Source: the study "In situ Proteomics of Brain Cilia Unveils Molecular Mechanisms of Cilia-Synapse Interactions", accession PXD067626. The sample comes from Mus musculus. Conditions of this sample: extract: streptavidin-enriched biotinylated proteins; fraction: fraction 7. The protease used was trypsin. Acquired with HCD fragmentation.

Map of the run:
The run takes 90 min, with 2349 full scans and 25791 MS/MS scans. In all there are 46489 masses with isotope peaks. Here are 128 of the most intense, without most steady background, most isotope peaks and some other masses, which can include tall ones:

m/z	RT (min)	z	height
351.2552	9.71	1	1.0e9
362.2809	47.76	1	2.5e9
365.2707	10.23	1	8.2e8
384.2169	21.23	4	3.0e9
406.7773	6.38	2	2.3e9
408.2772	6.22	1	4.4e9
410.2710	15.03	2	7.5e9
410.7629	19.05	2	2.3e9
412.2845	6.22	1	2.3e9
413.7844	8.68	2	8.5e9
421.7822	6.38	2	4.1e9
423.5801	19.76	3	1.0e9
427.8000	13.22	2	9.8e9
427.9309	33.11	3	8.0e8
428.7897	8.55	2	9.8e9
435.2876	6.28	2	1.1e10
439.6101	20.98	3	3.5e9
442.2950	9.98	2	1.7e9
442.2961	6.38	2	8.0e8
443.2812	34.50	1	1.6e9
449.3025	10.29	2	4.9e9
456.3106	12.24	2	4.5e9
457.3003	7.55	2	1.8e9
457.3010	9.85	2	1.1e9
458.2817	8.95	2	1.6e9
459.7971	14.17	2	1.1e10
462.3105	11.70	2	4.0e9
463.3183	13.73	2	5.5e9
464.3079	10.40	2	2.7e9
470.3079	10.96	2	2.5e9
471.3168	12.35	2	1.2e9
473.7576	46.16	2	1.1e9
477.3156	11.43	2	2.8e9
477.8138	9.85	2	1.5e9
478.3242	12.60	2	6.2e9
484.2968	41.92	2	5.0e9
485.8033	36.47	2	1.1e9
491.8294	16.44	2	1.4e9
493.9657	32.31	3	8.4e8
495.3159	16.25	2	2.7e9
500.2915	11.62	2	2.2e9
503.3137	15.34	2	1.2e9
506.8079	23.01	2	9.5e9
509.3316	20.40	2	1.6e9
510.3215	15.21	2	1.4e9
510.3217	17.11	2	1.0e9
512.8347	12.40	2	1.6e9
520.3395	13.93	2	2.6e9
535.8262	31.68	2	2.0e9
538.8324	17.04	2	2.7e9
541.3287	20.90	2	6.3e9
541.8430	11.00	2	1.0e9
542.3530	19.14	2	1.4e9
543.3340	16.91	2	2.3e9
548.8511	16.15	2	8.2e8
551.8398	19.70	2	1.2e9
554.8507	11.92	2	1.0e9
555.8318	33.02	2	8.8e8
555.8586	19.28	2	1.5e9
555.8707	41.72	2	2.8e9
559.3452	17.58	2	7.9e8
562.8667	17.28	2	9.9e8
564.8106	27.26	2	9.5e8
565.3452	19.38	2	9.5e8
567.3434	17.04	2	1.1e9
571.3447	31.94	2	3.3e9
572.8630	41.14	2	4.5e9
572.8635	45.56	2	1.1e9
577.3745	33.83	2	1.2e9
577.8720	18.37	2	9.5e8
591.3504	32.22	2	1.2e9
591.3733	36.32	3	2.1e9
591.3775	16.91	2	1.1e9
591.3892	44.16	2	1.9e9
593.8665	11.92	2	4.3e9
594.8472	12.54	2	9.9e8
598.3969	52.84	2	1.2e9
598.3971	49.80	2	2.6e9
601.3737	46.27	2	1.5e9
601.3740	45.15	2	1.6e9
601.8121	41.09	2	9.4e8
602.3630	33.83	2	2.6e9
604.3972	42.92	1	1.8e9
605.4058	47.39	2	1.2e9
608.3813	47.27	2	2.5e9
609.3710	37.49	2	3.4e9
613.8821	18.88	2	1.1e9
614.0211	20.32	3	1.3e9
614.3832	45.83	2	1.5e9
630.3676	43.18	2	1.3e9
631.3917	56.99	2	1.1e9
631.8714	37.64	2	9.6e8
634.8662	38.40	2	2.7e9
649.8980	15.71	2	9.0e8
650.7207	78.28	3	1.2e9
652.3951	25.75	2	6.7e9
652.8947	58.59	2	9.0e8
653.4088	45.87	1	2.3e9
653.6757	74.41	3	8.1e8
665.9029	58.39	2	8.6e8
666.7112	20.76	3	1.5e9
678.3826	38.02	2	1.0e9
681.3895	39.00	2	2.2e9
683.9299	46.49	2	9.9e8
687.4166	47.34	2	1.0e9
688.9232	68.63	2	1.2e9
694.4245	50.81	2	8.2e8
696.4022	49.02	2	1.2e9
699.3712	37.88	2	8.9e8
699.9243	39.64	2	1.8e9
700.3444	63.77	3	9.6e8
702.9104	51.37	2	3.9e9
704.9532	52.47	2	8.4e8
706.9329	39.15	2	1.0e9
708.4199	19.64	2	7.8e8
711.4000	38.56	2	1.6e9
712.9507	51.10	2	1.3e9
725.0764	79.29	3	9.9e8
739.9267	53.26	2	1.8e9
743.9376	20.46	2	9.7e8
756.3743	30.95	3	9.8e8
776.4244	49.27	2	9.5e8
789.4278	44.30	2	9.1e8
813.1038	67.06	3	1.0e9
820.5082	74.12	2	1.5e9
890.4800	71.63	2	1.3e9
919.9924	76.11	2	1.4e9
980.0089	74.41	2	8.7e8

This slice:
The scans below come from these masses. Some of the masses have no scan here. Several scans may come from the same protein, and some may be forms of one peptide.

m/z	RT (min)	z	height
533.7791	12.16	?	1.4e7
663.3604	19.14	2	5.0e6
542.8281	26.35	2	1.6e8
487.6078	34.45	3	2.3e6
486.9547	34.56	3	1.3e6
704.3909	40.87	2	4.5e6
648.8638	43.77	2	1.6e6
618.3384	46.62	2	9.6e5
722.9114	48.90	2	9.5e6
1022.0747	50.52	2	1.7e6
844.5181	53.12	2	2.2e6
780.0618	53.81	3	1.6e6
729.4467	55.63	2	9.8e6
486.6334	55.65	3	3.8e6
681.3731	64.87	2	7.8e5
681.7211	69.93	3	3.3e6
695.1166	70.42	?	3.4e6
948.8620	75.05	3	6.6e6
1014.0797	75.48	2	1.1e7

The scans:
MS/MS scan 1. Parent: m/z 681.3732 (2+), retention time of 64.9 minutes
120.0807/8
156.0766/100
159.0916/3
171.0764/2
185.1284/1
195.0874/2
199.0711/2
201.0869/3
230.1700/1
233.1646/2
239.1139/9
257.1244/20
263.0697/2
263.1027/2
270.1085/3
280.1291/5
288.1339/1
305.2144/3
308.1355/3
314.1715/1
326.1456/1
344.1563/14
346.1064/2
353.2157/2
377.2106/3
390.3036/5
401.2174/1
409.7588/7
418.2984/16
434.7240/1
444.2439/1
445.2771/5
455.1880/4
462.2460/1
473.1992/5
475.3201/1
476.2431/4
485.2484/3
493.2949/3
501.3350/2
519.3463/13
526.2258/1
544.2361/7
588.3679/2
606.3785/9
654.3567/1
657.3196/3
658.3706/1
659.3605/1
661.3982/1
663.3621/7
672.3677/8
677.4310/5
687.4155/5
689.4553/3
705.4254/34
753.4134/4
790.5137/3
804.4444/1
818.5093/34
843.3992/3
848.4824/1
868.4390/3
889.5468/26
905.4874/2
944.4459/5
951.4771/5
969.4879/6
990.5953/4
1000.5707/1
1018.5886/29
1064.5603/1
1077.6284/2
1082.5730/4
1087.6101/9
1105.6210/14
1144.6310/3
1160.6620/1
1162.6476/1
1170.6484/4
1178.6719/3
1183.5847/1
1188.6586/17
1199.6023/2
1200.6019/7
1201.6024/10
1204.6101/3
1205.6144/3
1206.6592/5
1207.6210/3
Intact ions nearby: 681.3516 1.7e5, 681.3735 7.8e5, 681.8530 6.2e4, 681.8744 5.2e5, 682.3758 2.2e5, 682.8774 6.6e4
Call: (tmtpro)-ITWLAESTH
Confidence: confident, 99%
Source protein: Bifunctional glutamate/proline--tRNA ligase (Eprs1, Q8CGC7)
Matched peaks: 156.0766 y1, 257.1244 y2, 344.1563 y3, 473.1992 y4, 544.2361 y5, 657.3196 y6, 843.3992 y7, 944.4459 y8, 418.2984 b1, 519.3463 b2, 705.4254 b3, 818.5093 b4, 889.5468 b5, 1018.5886 b6, 1105.6210 b7, 1206.6592 b8, 239.1139 y2-H2O, 326.1456 y3-H2O, 455.1880 y4-H2O, 526.2258 y5-H2O, 501.3350 b2-H2O, 687.4155 b3-H2O, 1000.5707 b6-H2O, 1087.6101 b7-H2O, 1188.6586 b8-H2O, 390.3036 a1, 677.4310 a3, 790.5137 a4, 990.5953 a6, 1077.6284 a7, 1178.6719 a8, 672.3677 p-H2O++, 185.1284 int LA, 201.0869 int AE, 288.1339 int TW, 314.1715 int LAE, 401.2174 int TWL, 159.0916 immonium W, 305.2144 intact tag

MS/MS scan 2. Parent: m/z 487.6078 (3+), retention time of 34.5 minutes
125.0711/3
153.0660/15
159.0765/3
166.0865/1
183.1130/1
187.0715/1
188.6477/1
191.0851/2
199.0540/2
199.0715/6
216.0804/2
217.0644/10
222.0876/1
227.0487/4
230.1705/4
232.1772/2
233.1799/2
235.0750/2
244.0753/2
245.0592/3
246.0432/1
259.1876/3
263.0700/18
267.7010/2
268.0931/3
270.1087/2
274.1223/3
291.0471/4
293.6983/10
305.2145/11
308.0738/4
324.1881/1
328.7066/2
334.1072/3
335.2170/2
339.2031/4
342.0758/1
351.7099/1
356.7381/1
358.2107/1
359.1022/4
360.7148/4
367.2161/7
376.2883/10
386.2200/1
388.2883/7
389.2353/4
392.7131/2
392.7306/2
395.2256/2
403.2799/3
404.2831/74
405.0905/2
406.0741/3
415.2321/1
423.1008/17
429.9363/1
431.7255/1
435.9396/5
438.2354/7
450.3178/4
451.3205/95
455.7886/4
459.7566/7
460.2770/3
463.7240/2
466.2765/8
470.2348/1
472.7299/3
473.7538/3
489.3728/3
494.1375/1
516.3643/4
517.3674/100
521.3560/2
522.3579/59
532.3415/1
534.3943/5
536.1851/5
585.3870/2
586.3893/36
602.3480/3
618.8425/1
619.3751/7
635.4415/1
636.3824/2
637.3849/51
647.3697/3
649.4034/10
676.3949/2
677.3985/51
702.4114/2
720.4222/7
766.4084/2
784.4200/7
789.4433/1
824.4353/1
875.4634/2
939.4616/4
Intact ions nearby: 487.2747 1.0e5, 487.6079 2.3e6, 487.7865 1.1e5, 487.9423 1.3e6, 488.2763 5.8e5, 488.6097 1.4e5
Call: (tmtpro)-VLC(cam)M(ox)DAK(tmtpro)
Confidence: confident, 99%
Source protein: Succinate--CoA ligase [ADP-forming] subunit beta, mitochondrial (Sucla2, Q9Z2I9)
Matched peaks: 451.3205 y1, 522.3579 y2, 637.3849 y3, 784.4200 y4, 392.7131 y4++, 472.7299 y5++, 404.2831 b1, 517.3674 b2, 677.3985 b3, 824.4353 b4, 939.4616 b5, 619.3751 y3-H2O, 720.4222 y4-CH4SO, 766.4084 y4-H2O, 360.7148 y4-CH4SO++, 463.7240 y5-H2O++, 875.4634 b5-CH4SO, 376.2883 a1, 489.3728 a2, 649.4034 a3, 466.2765 p-CH4SO+++, 159.0765 int DA-CO, 187.0715 int DA, 235.0750 int M(ox)D-CO, 263.0700 int M(ox)D, 274.1223 int LC(cam), 308.0738 int C(cam)M(ox), 334.1072 int M(ox)DA, 423.1008 int C(cam)M(ox)D, 494.1375 int C(cam)M(ox)DA, 536.1851 int LC(cam)M(ox)D, 305.2145 intact tag

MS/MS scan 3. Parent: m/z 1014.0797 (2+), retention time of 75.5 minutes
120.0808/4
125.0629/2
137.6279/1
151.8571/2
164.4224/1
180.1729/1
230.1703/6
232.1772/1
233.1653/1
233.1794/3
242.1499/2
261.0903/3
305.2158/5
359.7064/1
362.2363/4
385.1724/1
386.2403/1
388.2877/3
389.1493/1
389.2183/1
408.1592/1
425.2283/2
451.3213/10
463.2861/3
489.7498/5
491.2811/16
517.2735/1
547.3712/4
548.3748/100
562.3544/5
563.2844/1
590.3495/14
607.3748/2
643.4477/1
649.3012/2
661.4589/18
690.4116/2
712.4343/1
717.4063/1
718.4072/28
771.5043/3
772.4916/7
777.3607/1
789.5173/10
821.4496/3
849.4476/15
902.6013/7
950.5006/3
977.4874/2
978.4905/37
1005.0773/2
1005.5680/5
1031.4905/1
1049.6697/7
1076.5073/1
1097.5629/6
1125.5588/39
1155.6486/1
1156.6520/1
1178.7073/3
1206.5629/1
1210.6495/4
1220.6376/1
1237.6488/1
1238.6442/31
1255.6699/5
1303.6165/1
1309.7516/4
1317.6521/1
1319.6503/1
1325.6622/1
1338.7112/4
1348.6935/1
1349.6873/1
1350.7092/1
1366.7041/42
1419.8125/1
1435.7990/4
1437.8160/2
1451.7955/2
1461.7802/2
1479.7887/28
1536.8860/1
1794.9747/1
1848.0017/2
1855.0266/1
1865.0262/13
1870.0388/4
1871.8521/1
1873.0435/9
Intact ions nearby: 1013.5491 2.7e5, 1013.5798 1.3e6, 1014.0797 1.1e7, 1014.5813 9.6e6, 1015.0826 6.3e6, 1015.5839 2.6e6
Call: (tmtpro)-GEVQMEFIQLPK(tmtpro)
Confidence: confident, 99%
Source protein: Microtubule-associated protein 2 (Map2, P20357)
Matched peaks: 451.3213 y1, 548.3748 y2, 661.4589 y3, 789.5173 y4, 902.6013 y5, 1049.6697 y6, 1178.7073 y7, 1309.7516 y8, 1437.8160 y9, 1536.8860 y10, 362.2363 b1, 491.2811 b2, 590.3495 b3, 718.4072 b4, 849.4476 b5, 978.4905 b6, 1125.5588 b7, 1238.6442 b8, 1366.7041 b9, 1479.7887 b10, 643.4477 y3-H2O, 771.5043 y4-H2O, 772.4916 y4-NH3, 1419.8125 y9-H2O, 1220.6376 b8-H2O, 1348.6935 b9-H2O, 1349.6873 b9-NH3, 1461.7802 b10-H2O, 463.2861 a2, 562.3544 a3, 690.4116 a4, 821.4496 a5, 950.5006 a6, 1097.5629 a7, 1210.6495 a8, 1338.7112 a9, 1451.7955 a10, 1005.0773 p-H2O++, 1005.5680 p-NH3++, 242.1499 int IQ, 261.0903 int ME, 389.1493 int QME, 389.2183 int FIQ, 408.1592 int MEF, 120.0808 immonium F, 305.2158 intact tag

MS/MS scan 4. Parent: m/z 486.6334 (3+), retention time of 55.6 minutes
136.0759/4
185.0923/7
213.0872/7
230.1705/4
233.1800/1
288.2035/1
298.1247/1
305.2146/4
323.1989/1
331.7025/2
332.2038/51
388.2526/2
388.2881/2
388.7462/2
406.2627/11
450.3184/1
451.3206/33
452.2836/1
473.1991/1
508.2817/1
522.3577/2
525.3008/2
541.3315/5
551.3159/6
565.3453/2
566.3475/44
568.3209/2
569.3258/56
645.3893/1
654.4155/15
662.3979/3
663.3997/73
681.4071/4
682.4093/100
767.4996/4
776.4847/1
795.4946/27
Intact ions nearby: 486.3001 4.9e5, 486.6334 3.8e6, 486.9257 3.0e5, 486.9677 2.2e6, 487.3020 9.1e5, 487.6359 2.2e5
Call: (tmtpro)-TYLLPDK(tmtpro)
Confidence: confident, 99%
Source protein: Synaptotagmin-like protein 4 (Sytl4, Q9R0Q1) (or a close relative)
Matched peaks: 451.3206 y1, 566.3475 y2, 663.3997 y3, 332.2038 y3++, 776.4847 y4, 388.7462 y4++, 406.2627 b1, 569.3258 b2, 682.4093 b3, 795.4946 b4, 645.3893 y3-H2O, 323.1989 y3-H2O++, 551.3159 b2-H2O, 541.3315 a2, 654.4155 a3, 767.4996 a4, 185.0923 int PD-CO, 213.0872 int PD, 136.0759 immonium Y, 305.2146 intact tag

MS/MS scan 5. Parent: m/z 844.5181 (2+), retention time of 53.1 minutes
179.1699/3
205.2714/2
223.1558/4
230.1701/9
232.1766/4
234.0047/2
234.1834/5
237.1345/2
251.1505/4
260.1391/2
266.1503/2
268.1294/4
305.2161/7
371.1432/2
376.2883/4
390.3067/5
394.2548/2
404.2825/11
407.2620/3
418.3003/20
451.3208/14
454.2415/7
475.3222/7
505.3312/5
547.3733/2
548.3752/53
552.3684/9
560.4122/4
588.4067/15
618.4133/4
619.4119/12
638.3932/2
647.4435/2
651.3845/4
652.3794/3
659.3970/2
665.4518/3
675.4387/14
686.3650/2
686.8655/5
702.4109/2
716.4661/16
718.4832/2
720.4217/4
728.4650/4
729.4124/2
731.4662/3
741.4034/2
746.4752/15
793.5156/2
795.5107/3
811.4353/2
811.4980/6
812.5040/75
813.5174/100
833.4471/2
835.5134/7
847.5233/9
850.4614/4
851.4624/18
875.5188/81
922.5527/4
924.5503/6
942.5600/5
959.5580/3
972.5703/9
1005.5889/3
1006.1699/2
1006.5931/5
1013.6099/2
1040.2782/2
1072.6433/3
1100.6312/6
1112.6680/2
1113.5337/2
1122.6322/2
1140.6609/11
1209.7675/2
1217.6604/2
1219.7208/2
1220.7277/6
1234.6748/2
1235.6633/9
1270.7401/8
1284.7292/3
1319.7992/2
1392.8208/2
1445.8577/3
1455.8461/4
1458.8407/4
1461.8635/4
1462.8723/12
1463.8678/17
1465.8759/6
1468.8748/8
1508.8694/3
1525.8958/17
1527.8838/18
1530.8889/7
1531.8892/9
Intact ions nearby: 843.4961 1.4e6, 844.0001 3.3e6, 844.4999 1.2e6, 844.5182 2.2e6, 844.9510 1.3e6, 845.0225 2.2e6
Call: (tmtpro)-IGLSAEPPAPK(tmtpro)
Confidence: confident, 99%
Source protein: Microtubule-associated protein 2 (Map2, P20357)
Matched peaks: 451.3208 y1, 548.3752 y2, 619.4119 y3, 716.4661 y4, 813.5174 y5, 407.2620 y5++, 942.5600 y6, 1100.6312 y8, 1270.7401 y10, 418.3003 b1, 475.3222 b2, 588.4067 b3, 675.4387 b4, 746.4752 b5, 875.5188 b6, 972.5703 b7, 1140.6609 b9, 924.5503 y6-H2O, 728.4650 b5-H2O, 390.3067 a1, 560.4122 a3, 647.4435 a4, 718.4832 a5, 847.5233 a6, 1112.6680 a9, 835.5134 p-H2O++, 266.1503 int PPA, 305.2161 intact tag

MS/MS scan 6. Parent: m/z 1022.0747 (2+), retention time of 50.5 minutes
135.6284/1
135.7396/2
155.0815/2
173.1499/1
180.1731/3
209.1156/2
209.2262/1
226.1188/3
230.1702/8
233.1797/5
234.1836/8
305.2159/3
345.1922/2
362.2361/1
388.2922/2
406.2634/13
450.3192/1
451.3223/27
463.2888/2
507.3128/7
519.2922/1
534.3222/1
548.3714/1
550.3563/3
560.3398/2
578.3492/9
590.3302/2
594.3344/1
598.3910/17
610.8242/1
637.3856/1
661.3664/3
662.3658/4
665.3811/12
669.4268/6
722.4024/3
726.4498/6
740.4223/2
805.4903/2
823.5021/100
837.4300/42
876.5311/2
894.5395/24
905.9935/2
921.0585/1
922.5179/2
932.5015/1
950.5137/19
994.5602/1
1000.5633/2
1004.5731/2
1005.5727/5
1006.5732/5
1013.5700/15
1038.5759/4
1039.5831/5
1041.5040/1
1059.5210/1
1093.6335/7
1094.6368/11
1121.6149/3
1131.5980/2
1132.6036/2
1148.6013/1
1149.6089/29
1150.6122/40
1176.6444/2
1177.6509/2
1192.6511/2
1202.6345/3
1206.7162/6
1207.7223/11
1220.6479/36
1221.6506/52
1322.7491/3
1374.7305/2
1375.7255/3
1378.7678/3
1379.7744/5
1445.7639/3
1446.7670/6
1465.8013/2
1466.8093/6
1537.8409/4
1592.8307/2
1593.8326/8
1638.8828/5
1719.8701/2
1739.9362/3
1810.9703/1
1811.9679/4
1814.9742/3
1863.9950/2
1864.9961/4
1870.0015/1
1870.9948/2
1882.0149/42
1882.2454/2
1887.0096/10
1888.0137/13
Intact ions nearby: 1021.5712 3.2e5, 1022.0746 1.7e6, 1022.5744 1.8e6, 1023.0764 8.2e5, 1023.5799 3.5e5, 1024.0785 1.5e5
Call: (tmtpro)-TTASGDLAQAPGAFK(tmtpro)
Confidence: confident, 99%
Source protein: a variant or close relative of Microtubule-associated protein 2 (Map2, P20357)
Matched peaks: 451.3223 y1, 598.3910 y2, 669.4268 y3, 726.4498 y4, 823.5021 y5, 894.5395 y6, 1093.6335 y8, 1206.7162 y9, 1378.7678 y11, 1465.8013 y12, 406.2634 b1, 507.3128 b2, 578.3492 b3, 665.3811 b4, 722.4024 b5, 837.4300 b6, 950.5137 b7, 1149.6089 b9, 1220.6479 b10, 1374.7305 b12, 1445.7639 b13, 1592.8307 b14, 1005.5727 y7-NH3, 560.3398 b3-H2O, 932.5015 b7-H2O, 1131.5980 b9-H2O, 1202.6345 b10-H2O, 550.3563 a3, 637.3856 a4, 922.5179 a7, 1121.6149 a9, 1192.6511 a10, 1013.5700 p-NH3++, 155.0815 int PG, 226.1188 int APG, 305.2159 intact tag, 1006.5732 y7-NH3 iso1, 1132.6036 b9-H2O iso1, 1150.6122 b9 iso1, 1221.6506 b10 iso1, 1375.7255 b12 iso1, 1379.7744 y11 iso1

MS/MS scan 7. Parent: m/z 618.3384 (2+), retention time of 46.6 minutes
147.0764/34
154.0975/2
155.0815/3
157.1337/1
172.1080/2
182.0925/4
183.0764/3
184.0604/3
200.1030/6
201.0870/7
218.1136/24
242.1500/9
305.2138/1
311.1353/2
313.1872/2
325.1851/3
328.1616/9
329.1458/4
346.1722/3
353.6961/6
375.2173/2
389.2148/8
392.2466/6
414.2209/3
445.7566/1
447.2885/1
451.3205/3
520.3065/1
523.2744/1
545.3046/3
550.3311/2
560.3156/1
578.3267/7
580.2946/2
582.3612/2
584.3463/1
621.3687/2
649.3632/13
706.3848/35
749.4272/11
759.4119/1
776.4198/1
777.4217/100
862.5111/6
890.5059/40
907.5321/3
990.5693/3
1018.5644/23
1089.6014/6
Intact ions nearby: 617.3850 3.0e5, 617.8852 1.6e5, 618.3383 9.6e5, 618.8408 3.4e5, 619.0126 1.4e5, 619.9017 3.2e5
Call: (tmtpro)-SWAGAIQAQ
Confidence: confident, 99%
Source protein: Alpha-1-syntrophin (Snta1, Q61234)
Matched peaks: 147.0764 y1, 218.1136 y2, 346.1722 y3, 392.2466 b1, 578.3267 b2, 649.3632 b3, 706.3848 b4, 777.4217 b5, 890.5059 b6, 1018.5644 b7, 1089.6014 b8, 200.1030 y2-H2O, 201.0870 y2-NH3, 328.1616 y3-H2O, 329.1458 y3-NH3, 560.3156 b2-H2O, 759.4119 b5-H2O, 550.3311 a2, 621.3687 a3, 749.4272 a5, 862.5111 a6, 990.5693 a7, 242.1500 int IQ, 313.1872 int AIQ, 305.2138 intact tag

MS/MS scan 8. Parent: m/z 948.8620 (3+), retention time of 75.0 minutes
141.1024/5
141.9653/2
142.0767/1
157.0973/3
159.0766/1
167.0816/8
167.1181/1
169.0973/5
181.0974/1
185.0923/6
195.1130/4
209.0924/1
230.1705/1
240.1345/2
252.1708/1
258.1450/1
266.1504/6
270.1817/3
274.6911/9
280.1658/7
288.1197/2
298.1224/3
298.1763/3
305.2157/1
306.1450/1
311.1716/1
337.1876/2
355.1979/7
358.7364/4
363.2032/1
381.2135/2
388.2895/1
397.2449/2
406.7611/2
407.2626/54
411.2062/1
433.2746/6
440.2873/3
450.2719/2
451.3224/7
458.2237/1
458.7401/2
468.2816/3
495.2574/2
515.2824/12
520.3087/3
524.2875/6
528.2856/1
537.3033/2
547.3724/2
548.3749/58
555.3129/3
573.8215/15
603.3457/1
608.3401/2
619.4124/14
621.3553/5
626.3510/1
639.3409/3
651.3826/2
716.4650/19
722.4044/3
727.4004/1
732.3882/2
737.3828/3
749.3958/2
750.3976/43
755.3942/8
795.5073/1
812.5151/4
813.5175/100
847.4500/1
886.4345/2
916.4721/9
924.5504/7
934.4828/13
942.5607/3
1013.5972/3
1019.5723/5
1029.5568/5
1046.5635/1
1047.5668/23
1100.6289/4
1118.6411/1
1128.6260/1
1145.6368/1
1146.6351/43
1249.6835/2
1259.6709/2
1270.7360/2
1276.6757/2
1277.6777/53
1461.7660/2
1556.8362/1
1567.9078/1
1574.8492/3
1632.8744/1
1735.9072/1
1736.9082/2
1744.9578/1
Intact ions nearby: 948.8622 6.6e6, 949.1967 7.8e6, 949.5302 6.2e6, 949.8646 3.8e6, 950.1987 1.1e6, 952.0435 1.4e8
Against scan 5, the neutral mass is about 1156.54 Da heavier. Recurring here: scan 5's y2, y3, y4, y5, y5++, y6, y8 and y10. Moved by the same mass: that scan's b1 to 1574.8492 (b12 here), b3 to 1744.9578 (b14 here).
Call: (tmtpro)-QSTEPSIVMPSIGLSAEPPAPK(tmtpro)
Confidence: confident, 99%
Source protein: Microtubule-associated protein 2 (Map2, P20357)
Matched peaks: 451.3224 y1, 548.3749 y2, 274.6911 y2++, 619.4124 y3, 716.4650 y4, 358.7364 y4++, 813.5175 y5, 407.2626 y5++, 942.5607 y6, 1013.5972 y7, 1100.6289 y8, 1270.7360 y10, 1567.9078 y13, 433.2746 b1, 520.3087 b2, 621.3553 b3, 750.3976 b4, 847.4500 b5, 934.4828 b6, 1047.5668 b7, 1146.6351 b8, 1277.6777 b9, 1461.7660 b11, 1574.8492 b12, 1744.9578 b14, 924.5504 y6-H2O, 603.3457 b3-H2O, 732.3882 b4-H2O, 916.4721 b6-H2O, 1029.5568 b7-H2O, 1128.6260 b8-H2O, 1259.6709 b9-H2O, 1556.8362 b12-H2O, 722.4044 a4, 1019.5723 a7, 1118.6411 a8, 1249.6835 a9, 141.1024 int PA-CO, 157.0973 int PS-CO, 159.0766 int SA, 167.0816 int PS-H2O, 167.1181 int PP-CO, 169.0973 int PA, 185.0923 int PS, 195.1130 int PP, 240.1345 int SIG-H2O, 258.1450 int SIG, 266.1504 int PPA, 280.1658 int PSI-H2O, 288.1197 int SAE, 298.1763 int PSI, 355.1979 int PSIG, 363.2032 int PPAP, 397.2449 int PSIV, 468.2816 int PSIGL, 528.2856 int PSIVM, 555.3129 int PSIGLS, 305.2157 intact tag

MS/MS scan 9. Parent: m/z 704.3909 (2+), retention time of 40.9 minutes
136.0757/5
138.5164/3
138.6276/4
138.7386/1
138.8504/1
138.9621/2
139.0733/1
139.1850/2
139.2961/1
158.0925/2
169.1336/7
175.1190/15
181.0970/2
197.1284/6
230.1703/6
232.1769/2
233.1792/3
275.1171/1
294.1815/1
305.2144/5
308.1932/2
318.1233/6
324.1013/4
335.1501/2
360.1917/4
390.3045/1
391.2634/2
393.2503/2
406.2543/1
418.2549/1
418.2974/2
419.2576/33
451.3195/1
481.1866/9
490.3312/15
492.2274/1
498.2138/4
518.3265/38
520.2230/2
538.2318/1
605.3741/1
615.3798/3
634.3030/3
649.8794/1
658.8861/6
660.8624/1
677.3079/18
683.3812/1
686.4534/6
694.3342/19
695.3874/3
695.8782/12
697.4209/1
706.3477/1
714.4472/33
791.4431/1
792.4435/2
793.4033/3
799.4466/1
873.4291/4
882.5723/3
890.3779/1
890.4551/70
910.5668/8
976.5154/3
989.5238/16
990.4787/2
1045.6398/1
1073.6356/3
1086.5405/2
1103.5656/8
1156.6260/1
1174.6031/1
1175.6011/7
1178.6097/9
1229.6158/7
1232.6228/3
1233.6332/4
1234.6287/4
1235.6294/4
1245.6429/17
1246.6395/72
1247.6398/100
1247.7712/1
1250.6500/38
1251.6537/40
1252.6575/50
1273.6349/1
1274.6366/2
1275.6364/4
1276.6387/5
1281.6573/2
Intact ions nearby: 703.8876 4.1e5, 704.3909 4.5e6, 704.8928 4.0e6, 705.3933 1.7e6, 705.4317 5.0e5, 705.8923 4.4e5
Call: (tmtpro)-NVPVPVYC(cam)R
Confidence: confident, 99%
Source protein: C-Jun-amino-terminal kinase-interacting protein 3 (Mapk8ip3, Q9ESN9)
Matched peaks: 175.1190 y1, 335.1501 y2, 498.2138 y3, 694.3342 y5, 793.4033 y6, 890.4551 y7, 989.5238 y8, 419.2576 b1, 518.3265 b2, 615.3798 b3, 714.4472 b4, 910.5668 b6, 1073.6356 b7, 158.0925 y1-NH3, 318.1233 y2-NH3, 481.1866 y3-NH3, 677.3079 y5-NH3, 873.4291 y7-NH3, 697.4209 b4-NH3, 391.2634 a1, 490.3312 a2, 686.4534 a4, 882.5723 a6, 1045.6398 a7, 695.3874 p-H2O++, 695.8782 p-NH3++, 169.1336 int VP-CO, 197.1284 int VP, 294.1815 int PVP, 324.1013 int YC(cam), 360.1917 int PVY, 393.2503 int VPVP, 520.2230 int PVYC(cam), 136.0757 immonium Y, 305.2144 intact tag

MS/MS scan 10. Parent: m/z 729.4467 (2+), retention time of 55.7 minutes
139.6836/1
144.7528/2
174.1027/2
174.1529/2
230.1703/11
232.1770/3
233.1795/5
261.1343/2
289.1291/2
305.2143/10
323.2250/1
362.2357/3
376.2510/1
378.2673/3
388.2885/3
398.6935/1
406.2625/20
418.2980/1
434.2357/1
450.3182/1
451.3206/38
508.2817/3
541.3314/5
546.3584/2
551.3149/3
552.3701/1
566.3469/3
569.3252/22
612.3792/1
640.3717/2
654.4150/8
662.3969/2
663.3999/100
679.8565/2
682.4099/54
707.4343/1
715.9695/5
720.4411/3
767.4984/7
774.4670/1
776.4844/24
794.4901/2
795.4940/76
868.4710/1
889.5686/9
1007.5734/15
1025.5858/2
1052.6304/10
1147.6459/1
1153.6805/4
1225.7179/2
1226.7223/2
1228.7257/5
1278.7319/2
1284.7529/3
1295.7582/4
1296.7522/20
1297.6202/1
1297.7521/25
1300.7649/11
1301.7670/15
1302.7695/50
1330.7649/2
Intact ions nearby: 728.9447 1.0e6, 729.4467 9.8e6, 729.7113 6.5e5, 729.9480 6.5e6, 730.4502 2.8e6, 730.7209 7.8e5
Same neutral mass as scan 4, in a different charge state and at about the same time. Recurring here: scan 4's b1, b2, b3, b4, y1, y2, y3 and y4.
Call: (tmtpro)-TYLLPDK(tmtpro)
Confidence: confident, 99%
Source protein: Synaptotagmin-like protein 4 (Sytl4, Q9R0Q1) (or a close relative)
Matched peaks: 451.3206 y1, 566.3469 y2, 663.3999 y3, 776.4844 y4, 889.5686 y5, 1052.6304 y6, 406.2625 b1, 569.3252 b2, 682.4099 b3, 795.4940 b4, 1007.5734 b6, 551.3149 b2-H2O, 378.2673 a1, 541.3314 a2, 654.4150 a3, 767.4984 a4, 720.4411 p-H2O++, 305.2143 intact tag

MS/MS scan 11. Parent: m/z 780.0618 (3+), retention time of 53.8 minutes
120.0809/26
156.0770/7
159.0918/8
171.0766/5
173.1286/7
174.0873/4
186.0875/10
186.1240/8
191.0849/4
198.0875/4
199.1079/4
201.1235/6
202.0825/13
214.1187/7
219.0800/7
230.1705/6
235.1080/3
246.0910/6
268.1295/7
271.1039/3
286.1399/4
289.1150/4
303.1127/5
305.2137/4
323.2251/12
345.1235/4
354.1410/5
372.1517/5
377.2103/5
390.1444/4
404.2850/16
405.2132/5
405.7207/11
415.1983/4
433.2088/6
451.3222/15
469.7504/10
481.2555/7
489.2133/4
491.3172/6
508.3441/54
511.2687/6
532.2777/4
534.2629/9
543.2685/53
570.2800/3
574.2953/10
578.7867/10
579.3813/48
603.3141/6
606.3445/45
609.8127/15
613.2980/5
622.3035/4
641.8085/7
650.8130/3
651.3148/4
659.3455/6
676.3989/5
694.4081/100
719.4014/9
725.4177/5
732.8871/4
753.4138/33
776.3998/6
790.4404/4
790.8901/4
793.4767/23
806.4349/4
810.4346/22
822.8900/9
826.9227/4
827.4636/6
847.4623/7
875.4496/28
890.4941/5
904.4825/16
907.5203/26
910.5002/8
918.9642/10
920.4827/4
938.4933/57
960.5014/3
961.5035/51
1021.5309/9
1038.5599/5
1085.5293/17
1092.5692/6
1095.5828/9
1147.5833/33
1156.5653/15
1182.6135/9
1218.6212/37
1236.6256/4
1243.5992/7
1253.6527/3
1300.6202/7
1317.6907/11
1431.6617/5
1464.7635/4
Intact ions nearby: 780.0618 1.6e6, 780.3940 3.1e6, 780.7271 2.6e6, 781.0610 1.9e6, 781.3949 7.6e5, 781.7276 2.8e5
Call: (tmtpro)-VSDFGQM(ox)ASGMNVDAGK(tmtpro)
Confidence: confident, 99%
Source protein: Microtubule-associated protein 2 (Map2, P20357)
Matched peaks: 451.3222 y1, 508.3441 y2, 579.3813 y3, 694.4081 y4, 793.4767 y5, 907.5203 y6, 1038.5599 y7, 1095.5828 y8, 1182.6135 y9, 1253.6527 y10, 404.2850 b1, 491.3172 b2, 606.3445 b3, 753.4138 b4, 810.4346 b5, 938.4933 b6, 1085.5293 b7, 1156.5653 b8, 1243.5992 b9, 1300.6202 b10, 1431.6617 b11, 676.3989 y4-H2O, 890.4941 y6-NH3, 1021.5309 y7-NH3, 511.2687 y7-NH3++, 1236.6256 y10-NH3, 920.4827 b6-H2O, 1092.5692 b8-CH4SO, 725.4177 a4, 910.5002 a6, 186.0875 int GQ, 186.1240 int NV-CO, 191.0849 int M(ox)A-CO, 214.1187 int NV, 219.0800 int M(ox)A, 246.0910 int MN, 286.1399 int VDA, 303.1127 int GMN, 390.1444 int SGMN, 120.0809 immonium F, 305.2137 intact tag

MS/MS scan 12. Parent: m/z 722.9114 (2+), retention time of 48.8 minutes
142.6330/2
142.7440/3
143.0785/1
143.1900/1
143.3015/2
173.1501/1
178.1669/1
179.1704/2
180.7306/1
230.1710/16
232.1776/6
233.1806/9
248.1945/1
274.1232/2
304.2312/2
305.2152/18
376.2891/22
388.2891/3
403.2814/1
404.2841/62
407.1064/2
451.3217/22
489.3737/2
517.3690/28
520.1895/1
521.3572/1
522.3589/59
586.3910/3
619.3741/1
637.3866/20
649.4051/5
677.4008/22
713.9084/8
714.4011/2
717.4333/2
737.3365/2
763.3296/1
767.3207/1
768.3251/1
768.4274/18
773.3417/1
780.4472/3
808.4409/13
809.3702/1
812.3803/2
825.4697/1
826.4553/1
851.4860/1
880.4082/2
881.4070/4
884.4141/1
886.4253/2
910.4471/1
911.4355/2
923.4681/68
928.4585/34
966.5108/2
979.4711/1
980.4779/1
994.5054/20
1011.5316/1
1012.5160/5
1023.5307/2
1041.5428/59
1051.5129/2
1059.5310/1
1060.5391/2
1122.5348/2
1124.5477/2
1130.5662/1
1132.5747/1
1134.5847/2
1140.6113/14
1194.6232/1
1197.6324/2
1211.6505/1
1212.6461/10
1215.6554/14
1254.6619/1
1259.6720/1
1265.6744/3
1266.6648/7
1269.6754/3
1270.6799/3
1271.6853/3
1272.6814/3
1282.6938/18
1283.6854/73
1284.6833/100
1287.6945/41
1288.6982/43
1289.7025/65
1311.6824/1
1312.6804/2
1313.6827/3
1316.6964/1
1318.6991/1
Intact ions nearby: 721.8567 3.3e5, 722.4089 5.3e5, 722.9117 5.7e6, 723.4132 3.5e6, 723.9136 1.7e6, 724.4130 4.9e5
Relative to scan 2, this peptide measures about 15.99 Da lighter. The peaks in common include scan 2's b1, b2, b3, y1, y2 and y3. Shifted by that mass: scan 2's b4 to 808.4409, b5 to 923.4681, y4 to 768.4274.
Call: (tmtpro)-VLC(cam)MDAK(tmtpro)
Confidence: confident, 99%
Source protein: Succinate--CoA ligase [ADP-forming] subunit beta, mitochondrial (Sucla2, Q9Z2I9)
Matched peaks: 451.3217 y1, 522.3589 y2, 637.3866 y3, 768.4274 y4, 928.4585 y5, 1041.5428 y6, 404.2841 b1, 517.3690 b2, 677.4008 b3, 808.4409 b4, 923.4681 b5, 994.5054 b6, 619.3741 y3-H2O, 910.4471 y5-H2O, 911.4355 y5-NH3, 1023.5307 y6-H2O, 376.2891 a1, 489.3737 a2, 649.4051 a3, 780.4472 a4, 966.5108 a6, 713.9084 p-H2O++, 714.4011 p-NH3++, 274.1232 int LC(cam), 407.1064 int C(cam)MD, 520.1895 int LC(cam)MD, 305.2152 intact tag

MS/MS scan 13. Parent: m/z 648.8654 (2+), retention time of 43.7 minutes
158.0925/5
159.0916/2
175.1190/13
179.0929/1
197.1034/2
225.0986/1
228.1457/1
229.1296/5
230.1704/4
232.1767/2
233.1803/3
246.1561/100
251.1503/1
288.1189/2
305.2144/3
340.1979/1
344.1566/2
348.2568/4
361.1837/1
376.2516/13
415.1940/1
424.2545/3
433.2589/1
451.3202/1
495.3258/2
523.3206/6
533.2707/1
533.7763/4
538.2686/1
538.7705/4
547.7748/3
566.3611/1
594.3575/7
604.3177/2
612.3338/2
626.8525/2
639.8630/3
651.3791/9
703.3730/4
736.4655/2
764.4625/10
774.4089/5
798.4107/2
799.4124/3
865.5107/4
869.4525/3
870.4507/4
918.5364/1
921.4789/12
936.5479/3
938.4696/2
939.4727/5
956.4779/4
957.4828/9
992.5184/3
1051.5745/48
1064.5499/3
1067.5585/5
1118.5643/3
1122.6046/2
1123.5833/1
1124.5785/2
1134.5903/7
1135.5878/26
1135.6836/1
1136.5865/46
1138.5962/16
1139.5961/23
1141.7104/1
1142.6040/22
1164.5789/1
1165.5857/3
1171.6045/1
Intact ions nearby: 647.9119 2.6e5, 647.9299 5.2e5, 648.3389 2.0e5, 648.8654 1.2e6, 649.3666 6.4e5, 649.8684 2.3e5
Call: (tmtpro)-AFAGLTADAR
Confidence: confident, 99%
Source protein: Proteasome subunit alpha type-7 (Psma7, Q9Z2U0) (or a close relative)
Matched peaks: 175.1190 y1, 246.1561 y2, 361.1837 y3, 533.2707 y5, 703.3730 y7, 774.4089 y8, 921.4789 y9, 376.2516 b1, 523.3206 b2, 594.3575 b3, 651.3791 b4, 764.4625 b5, 865.5107 b6, 936.5479 b7, 1051.5745 b8, 1122.6046 b9, 158.0925 y1-NH3, 228.1457 y2-H2O, 229.1296 y2-NH3, 344.1566 y3-NH3, 415.1940 y4-NH3, 918.5364 b7-H2O, 348.2568 a1, 495.3258 a2, 566.3611 a3, 736.4655 a5, 639.8630 p-H2O++, 288.1189 int TAD, 305.2144 intact tag

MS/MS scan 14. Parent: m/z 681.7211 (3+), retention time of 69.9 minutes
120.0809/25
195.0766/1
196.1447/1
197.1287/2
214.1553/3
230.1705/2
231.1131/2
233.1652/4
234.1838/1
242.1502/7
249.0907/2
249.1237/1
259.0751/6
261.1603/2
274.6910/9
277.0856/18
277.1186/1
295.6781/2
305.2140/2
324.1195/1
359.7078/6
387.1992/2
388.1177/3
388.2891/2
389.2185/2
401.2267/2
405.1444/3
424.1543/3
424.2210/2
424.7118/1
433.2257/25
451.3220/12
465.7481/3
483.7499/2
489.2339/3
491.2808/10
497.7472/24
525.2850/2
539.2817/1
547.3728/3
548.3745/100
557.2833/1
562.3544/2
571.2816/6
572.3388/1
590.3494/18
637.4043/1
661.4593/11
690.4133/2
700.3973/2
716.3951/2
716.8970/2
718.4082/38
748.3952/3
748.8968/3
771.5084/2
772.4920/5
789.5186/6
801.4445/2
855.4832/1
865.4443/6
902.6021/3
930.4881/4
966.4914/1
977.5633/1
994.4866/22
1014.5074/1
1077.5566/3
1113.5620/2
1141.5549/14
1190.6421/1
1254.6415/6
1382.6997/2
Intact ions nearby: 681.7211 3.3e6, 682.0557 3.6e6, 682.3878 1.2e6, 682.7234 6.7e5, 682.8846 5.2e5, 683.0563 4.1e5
Relative to scan 3, the neutral mass is about 16.00 Da heavier. The peaks in common include scan 3's b2, b3, b4, y1, y2, y3, y4 and y5. Shifted by that mass: that scan's b5 to 865.4443, b6 to 994.4866, b7 to 1141.5549, b8 to 1254.6415, b9 to 1382.6997.
Call: (tmtpro)-GEVQM(ox)EFIQLPK(tmtpro)
Confidence: confident, 99%
Source protein: Microtubule-associated protein 2 (Map2, P20357)
Matched peaks: 451.3220 y1, 548.3745 y2, 274.6910 y2++, 661.4593 y3, 789.5186 y4, 902.6021 y5, 491.2808 b2, 590.3494 b3, 718.4082 b4, 865.4443 b5, 994.4866 b6, 1141.5549 b7, 1254.6415 b8, 1382.6997 b9, 771.5084 y4-H2O, 772.4920 y4-NH3, 572.3388 b3-H2O, 700.3973 b4-H2O, 801.4445 b5-CH4SO, 930.4881 b6-CH4SO, 1077.5566 b7-CH4SO, 1190.6421 b8-CH4SO, 562.3544 a3, 690.4133 a4, 966.4914 a6, 1113.5620 a7, 214.1553 int IQ-CO, 233.1652 int FI-CO, 242.1502 int IQ, 249.0907 int M(ox)E-CO, 249.1237 int EF-CO, 259.0751 int M(ox)E-H2O, 261.1603 int FI, 277.0856 int M(ox)E, 277.1186 int EF, 389.2185 int FIQ, 405.1444 int QM(ox)E, 424.1543 int M(ox)EF, 120.0809 immonium F, 305.2140 intact tag

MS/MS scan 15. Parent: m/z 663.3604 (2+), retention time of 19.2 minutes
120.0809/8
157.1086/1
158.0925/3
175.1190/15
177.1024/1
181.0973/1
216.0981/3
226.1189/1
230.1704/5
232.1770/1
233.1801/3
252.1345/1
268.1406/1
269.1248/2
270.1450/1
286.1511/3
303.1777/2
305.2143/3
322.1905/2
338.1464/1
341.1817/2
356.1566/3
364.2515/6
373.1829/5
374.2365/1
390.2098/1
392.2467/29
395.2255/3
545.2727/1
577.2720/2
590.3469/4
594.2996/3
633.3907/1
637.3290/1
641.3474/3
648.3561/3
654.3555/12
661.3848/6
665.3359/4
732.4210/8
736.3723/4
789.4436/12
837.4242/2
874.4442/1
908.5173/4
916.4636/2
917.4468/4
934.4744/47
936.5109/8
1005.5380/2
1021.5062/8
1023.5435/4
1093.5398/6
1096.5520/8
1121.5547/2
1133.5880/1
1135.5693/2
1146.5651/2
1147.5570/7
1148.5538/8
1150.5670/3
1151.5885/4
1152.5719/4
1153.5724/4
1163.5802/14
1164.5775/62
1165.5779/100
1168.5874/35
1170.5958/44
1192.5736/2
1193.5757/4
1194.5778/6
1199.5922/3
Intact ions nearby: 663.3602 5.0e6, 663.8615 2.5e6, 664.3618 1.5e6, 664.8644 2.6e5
Call: (tmtpro)-SPTAAGFSQR
Confidence: confident, 99%
Source protein: C-Jun-amino-terminal kinase-interacting protein 3 (Mapk8ip3, Q9ESN9)
Matched peaks: 175.1190 y1, 303.1777 y2, 390.2098 y3, 594.2996 y5, 665.3359 y6, 736.3723 y7, 837.4242 y8, 934.4744 y9, 392.2467 b1, 590.3469 b3, 661.3848 b4, 732.4210 b5, 789.4436 b6, 936.5109 b7, 1023.5435 b8, 157.1086 y1-H2O, 158.0925 y1-NH3, 286.1511 y2-NH3, 373.1829 y3-NH3, 577.2720 y5-NH3, 916.4636 y9-H2O, 917.4468 y9-NH3, 1005.5380 b8-H2O, 1133.5880 b9-H2O, 364.2515 a1, 633.3907 a4, 908.5173 a7, 654.3555 p-H2O++, 252.1345 int PTA-H2O, 270.1450 int PTA, 341.1817 int PTAA, 545.2727 int PTAAGF, 120.0809 immonium F, 305.2143 intact tag

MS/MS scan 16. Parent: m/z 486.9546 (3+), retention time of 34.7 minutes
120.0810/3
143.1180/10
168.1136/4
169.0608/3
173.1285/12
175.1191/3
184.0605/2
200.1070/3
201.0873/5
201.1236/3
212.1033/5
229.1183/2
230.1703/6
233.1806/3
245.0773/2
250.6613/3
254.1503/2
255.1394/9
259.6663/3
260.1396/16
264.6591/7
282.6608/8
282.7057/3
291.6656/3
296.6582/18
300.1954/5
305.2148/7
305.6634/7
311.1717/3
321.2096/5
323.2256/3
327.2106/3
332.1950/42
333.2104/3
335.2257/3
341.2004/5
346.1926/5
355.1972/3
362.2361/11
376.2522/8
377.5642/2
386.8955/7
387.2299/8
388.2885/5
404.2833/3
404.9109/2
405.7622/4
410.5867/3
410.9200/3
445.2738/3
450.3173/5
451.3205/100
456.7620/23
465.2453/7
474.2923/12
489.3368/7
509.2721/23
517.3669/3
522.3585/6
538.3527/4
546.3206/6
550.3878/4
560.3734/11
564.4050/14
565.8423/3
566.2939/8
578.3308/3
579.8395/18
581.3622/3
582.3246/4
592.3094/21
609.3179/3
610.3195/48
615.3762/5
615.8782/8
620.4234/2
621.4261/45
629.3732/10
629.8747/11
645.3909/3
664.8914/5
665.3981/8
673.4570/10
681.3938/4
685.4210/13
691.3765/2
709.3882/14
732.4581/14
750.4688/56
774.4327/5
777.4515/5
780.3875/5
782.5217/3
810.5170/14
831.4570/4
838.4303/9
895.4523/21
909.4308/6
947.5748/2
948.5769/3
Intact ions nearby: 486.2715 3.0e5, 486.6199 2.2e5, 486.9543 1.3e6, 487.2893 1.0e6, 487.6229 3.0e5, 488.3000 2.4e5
Call: (tmtpro)-GM(ox)TVEGLK(tmtpro)
Confidence: confident, 99%
Source protein: Bifunctional glutamate/proline--tRNA ligase (Eprs1, Q8CGC7)
Matched peaks: 451.3205 y1, 564.4050 y2, 282.7057 y2++, 621.4261 y3, 750.4688 y4, 362.2361 b1, 509.2721 b2, 610.3195 b3, 709.3882 b4, 838.4303 b5, 895.4523 b6, 732.4581 y4-H2O, 445.2738 b2-CH4SO, 546.3206 b3-CH4SO, 592.3094 b3-H2O, 645.3909 b4-CH4SO, 691.3765 b4-H2O, 774.4327 b5-CH4SO, 831.4570 b6-CH4SO, 582.3246 a3, 681.3938 a4, 173.1285 int TV-CO, 201.1236 int TV, 229.1183 int VE, 305.2148 intact tag

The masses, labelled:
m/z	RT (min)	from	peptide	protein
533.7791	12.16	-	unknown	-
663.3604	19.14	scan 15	(tmtpro)-SPTAAGFSQR	Mapk8ip3
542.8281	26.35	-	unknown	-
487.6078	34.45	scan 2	(tmtpro)-VLC(cam)M(ox)DAK(tmtpro)	Sucla2
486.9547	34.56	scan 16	(tmtpro)-GM(ox)TVEGLK(tmtpro)	Eprs1
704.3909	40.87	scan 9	(tmtpro)-NVPVPVYC(cam)R	Mapk8ip3
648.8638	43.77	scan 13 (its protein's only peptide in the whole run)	(tmtpro)-AFAGLTADAR	Psma7 (or a close relative) (rests on one peptide)
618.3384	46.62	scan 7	(tmtpro)-SWAGAIQAQ	Snta1
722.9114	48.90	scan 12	(tmtpro)-VLC(cam)MDAK(tmtpro)	Sucla2
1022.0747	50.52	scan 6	(tmtpro)-TTASGDLAQAPGAFK(tmtpro)	a variant or close relative of Map2
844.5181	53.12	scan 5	(tmtpro)-IGLSAEPPAPK(tmtpro)	Map2
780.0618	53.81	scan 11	(tmtpro)-VSDFGQM(ox)ASGMNVDAGK(tmtpro)	Map2
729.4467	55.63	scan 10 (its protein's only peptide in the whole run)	(tmtpro)-TYLLPDK(tmtpro)	Sytl4 (or a close relative) (rests on one peptide)
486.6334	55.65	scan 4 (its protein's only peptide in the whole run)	(tmtpro)-TYLLPDK(tmtpro)	Sytl4 (or a close relative) (rests on one peptide)
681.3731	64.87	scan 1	(tmtpro)-ITWLAESTH	Eprs1
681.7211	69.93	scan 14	(tmtpro)-GEVQM(ox)EFIQLPK(tmtpro)	Map2
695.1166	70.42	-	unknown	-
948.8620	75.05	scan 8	(tmtpro)-QSTEPSIVMPSIGLSAEPPAPK(tmtpro)	Map2
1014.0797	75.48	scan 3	(tmtpro)-GEVQMEFIQLPK(tmtpro)	Map2

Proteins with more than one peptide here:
- Scans 1 and 16: 2 peptides of Bifunctional glutamate/proline--tRNA ligase (Eprs1, Q8CGC7). These scans cover residues 465-472 and 607-615 of its 1512 residues.
- Scans 3, 5, 6, 8, 11 and 14: 5 peptides of Microtubule-associated protein 2 (Map2, P20357) or of its close relatives.
- Scans 9 and 15: 2 peptides of C-Jun-amino-terminal kinase-interacting protein 3 (Mapk8ip3, Q9ESN9). These scans cover residues 603-612 and 689-697 of its 1337 residues.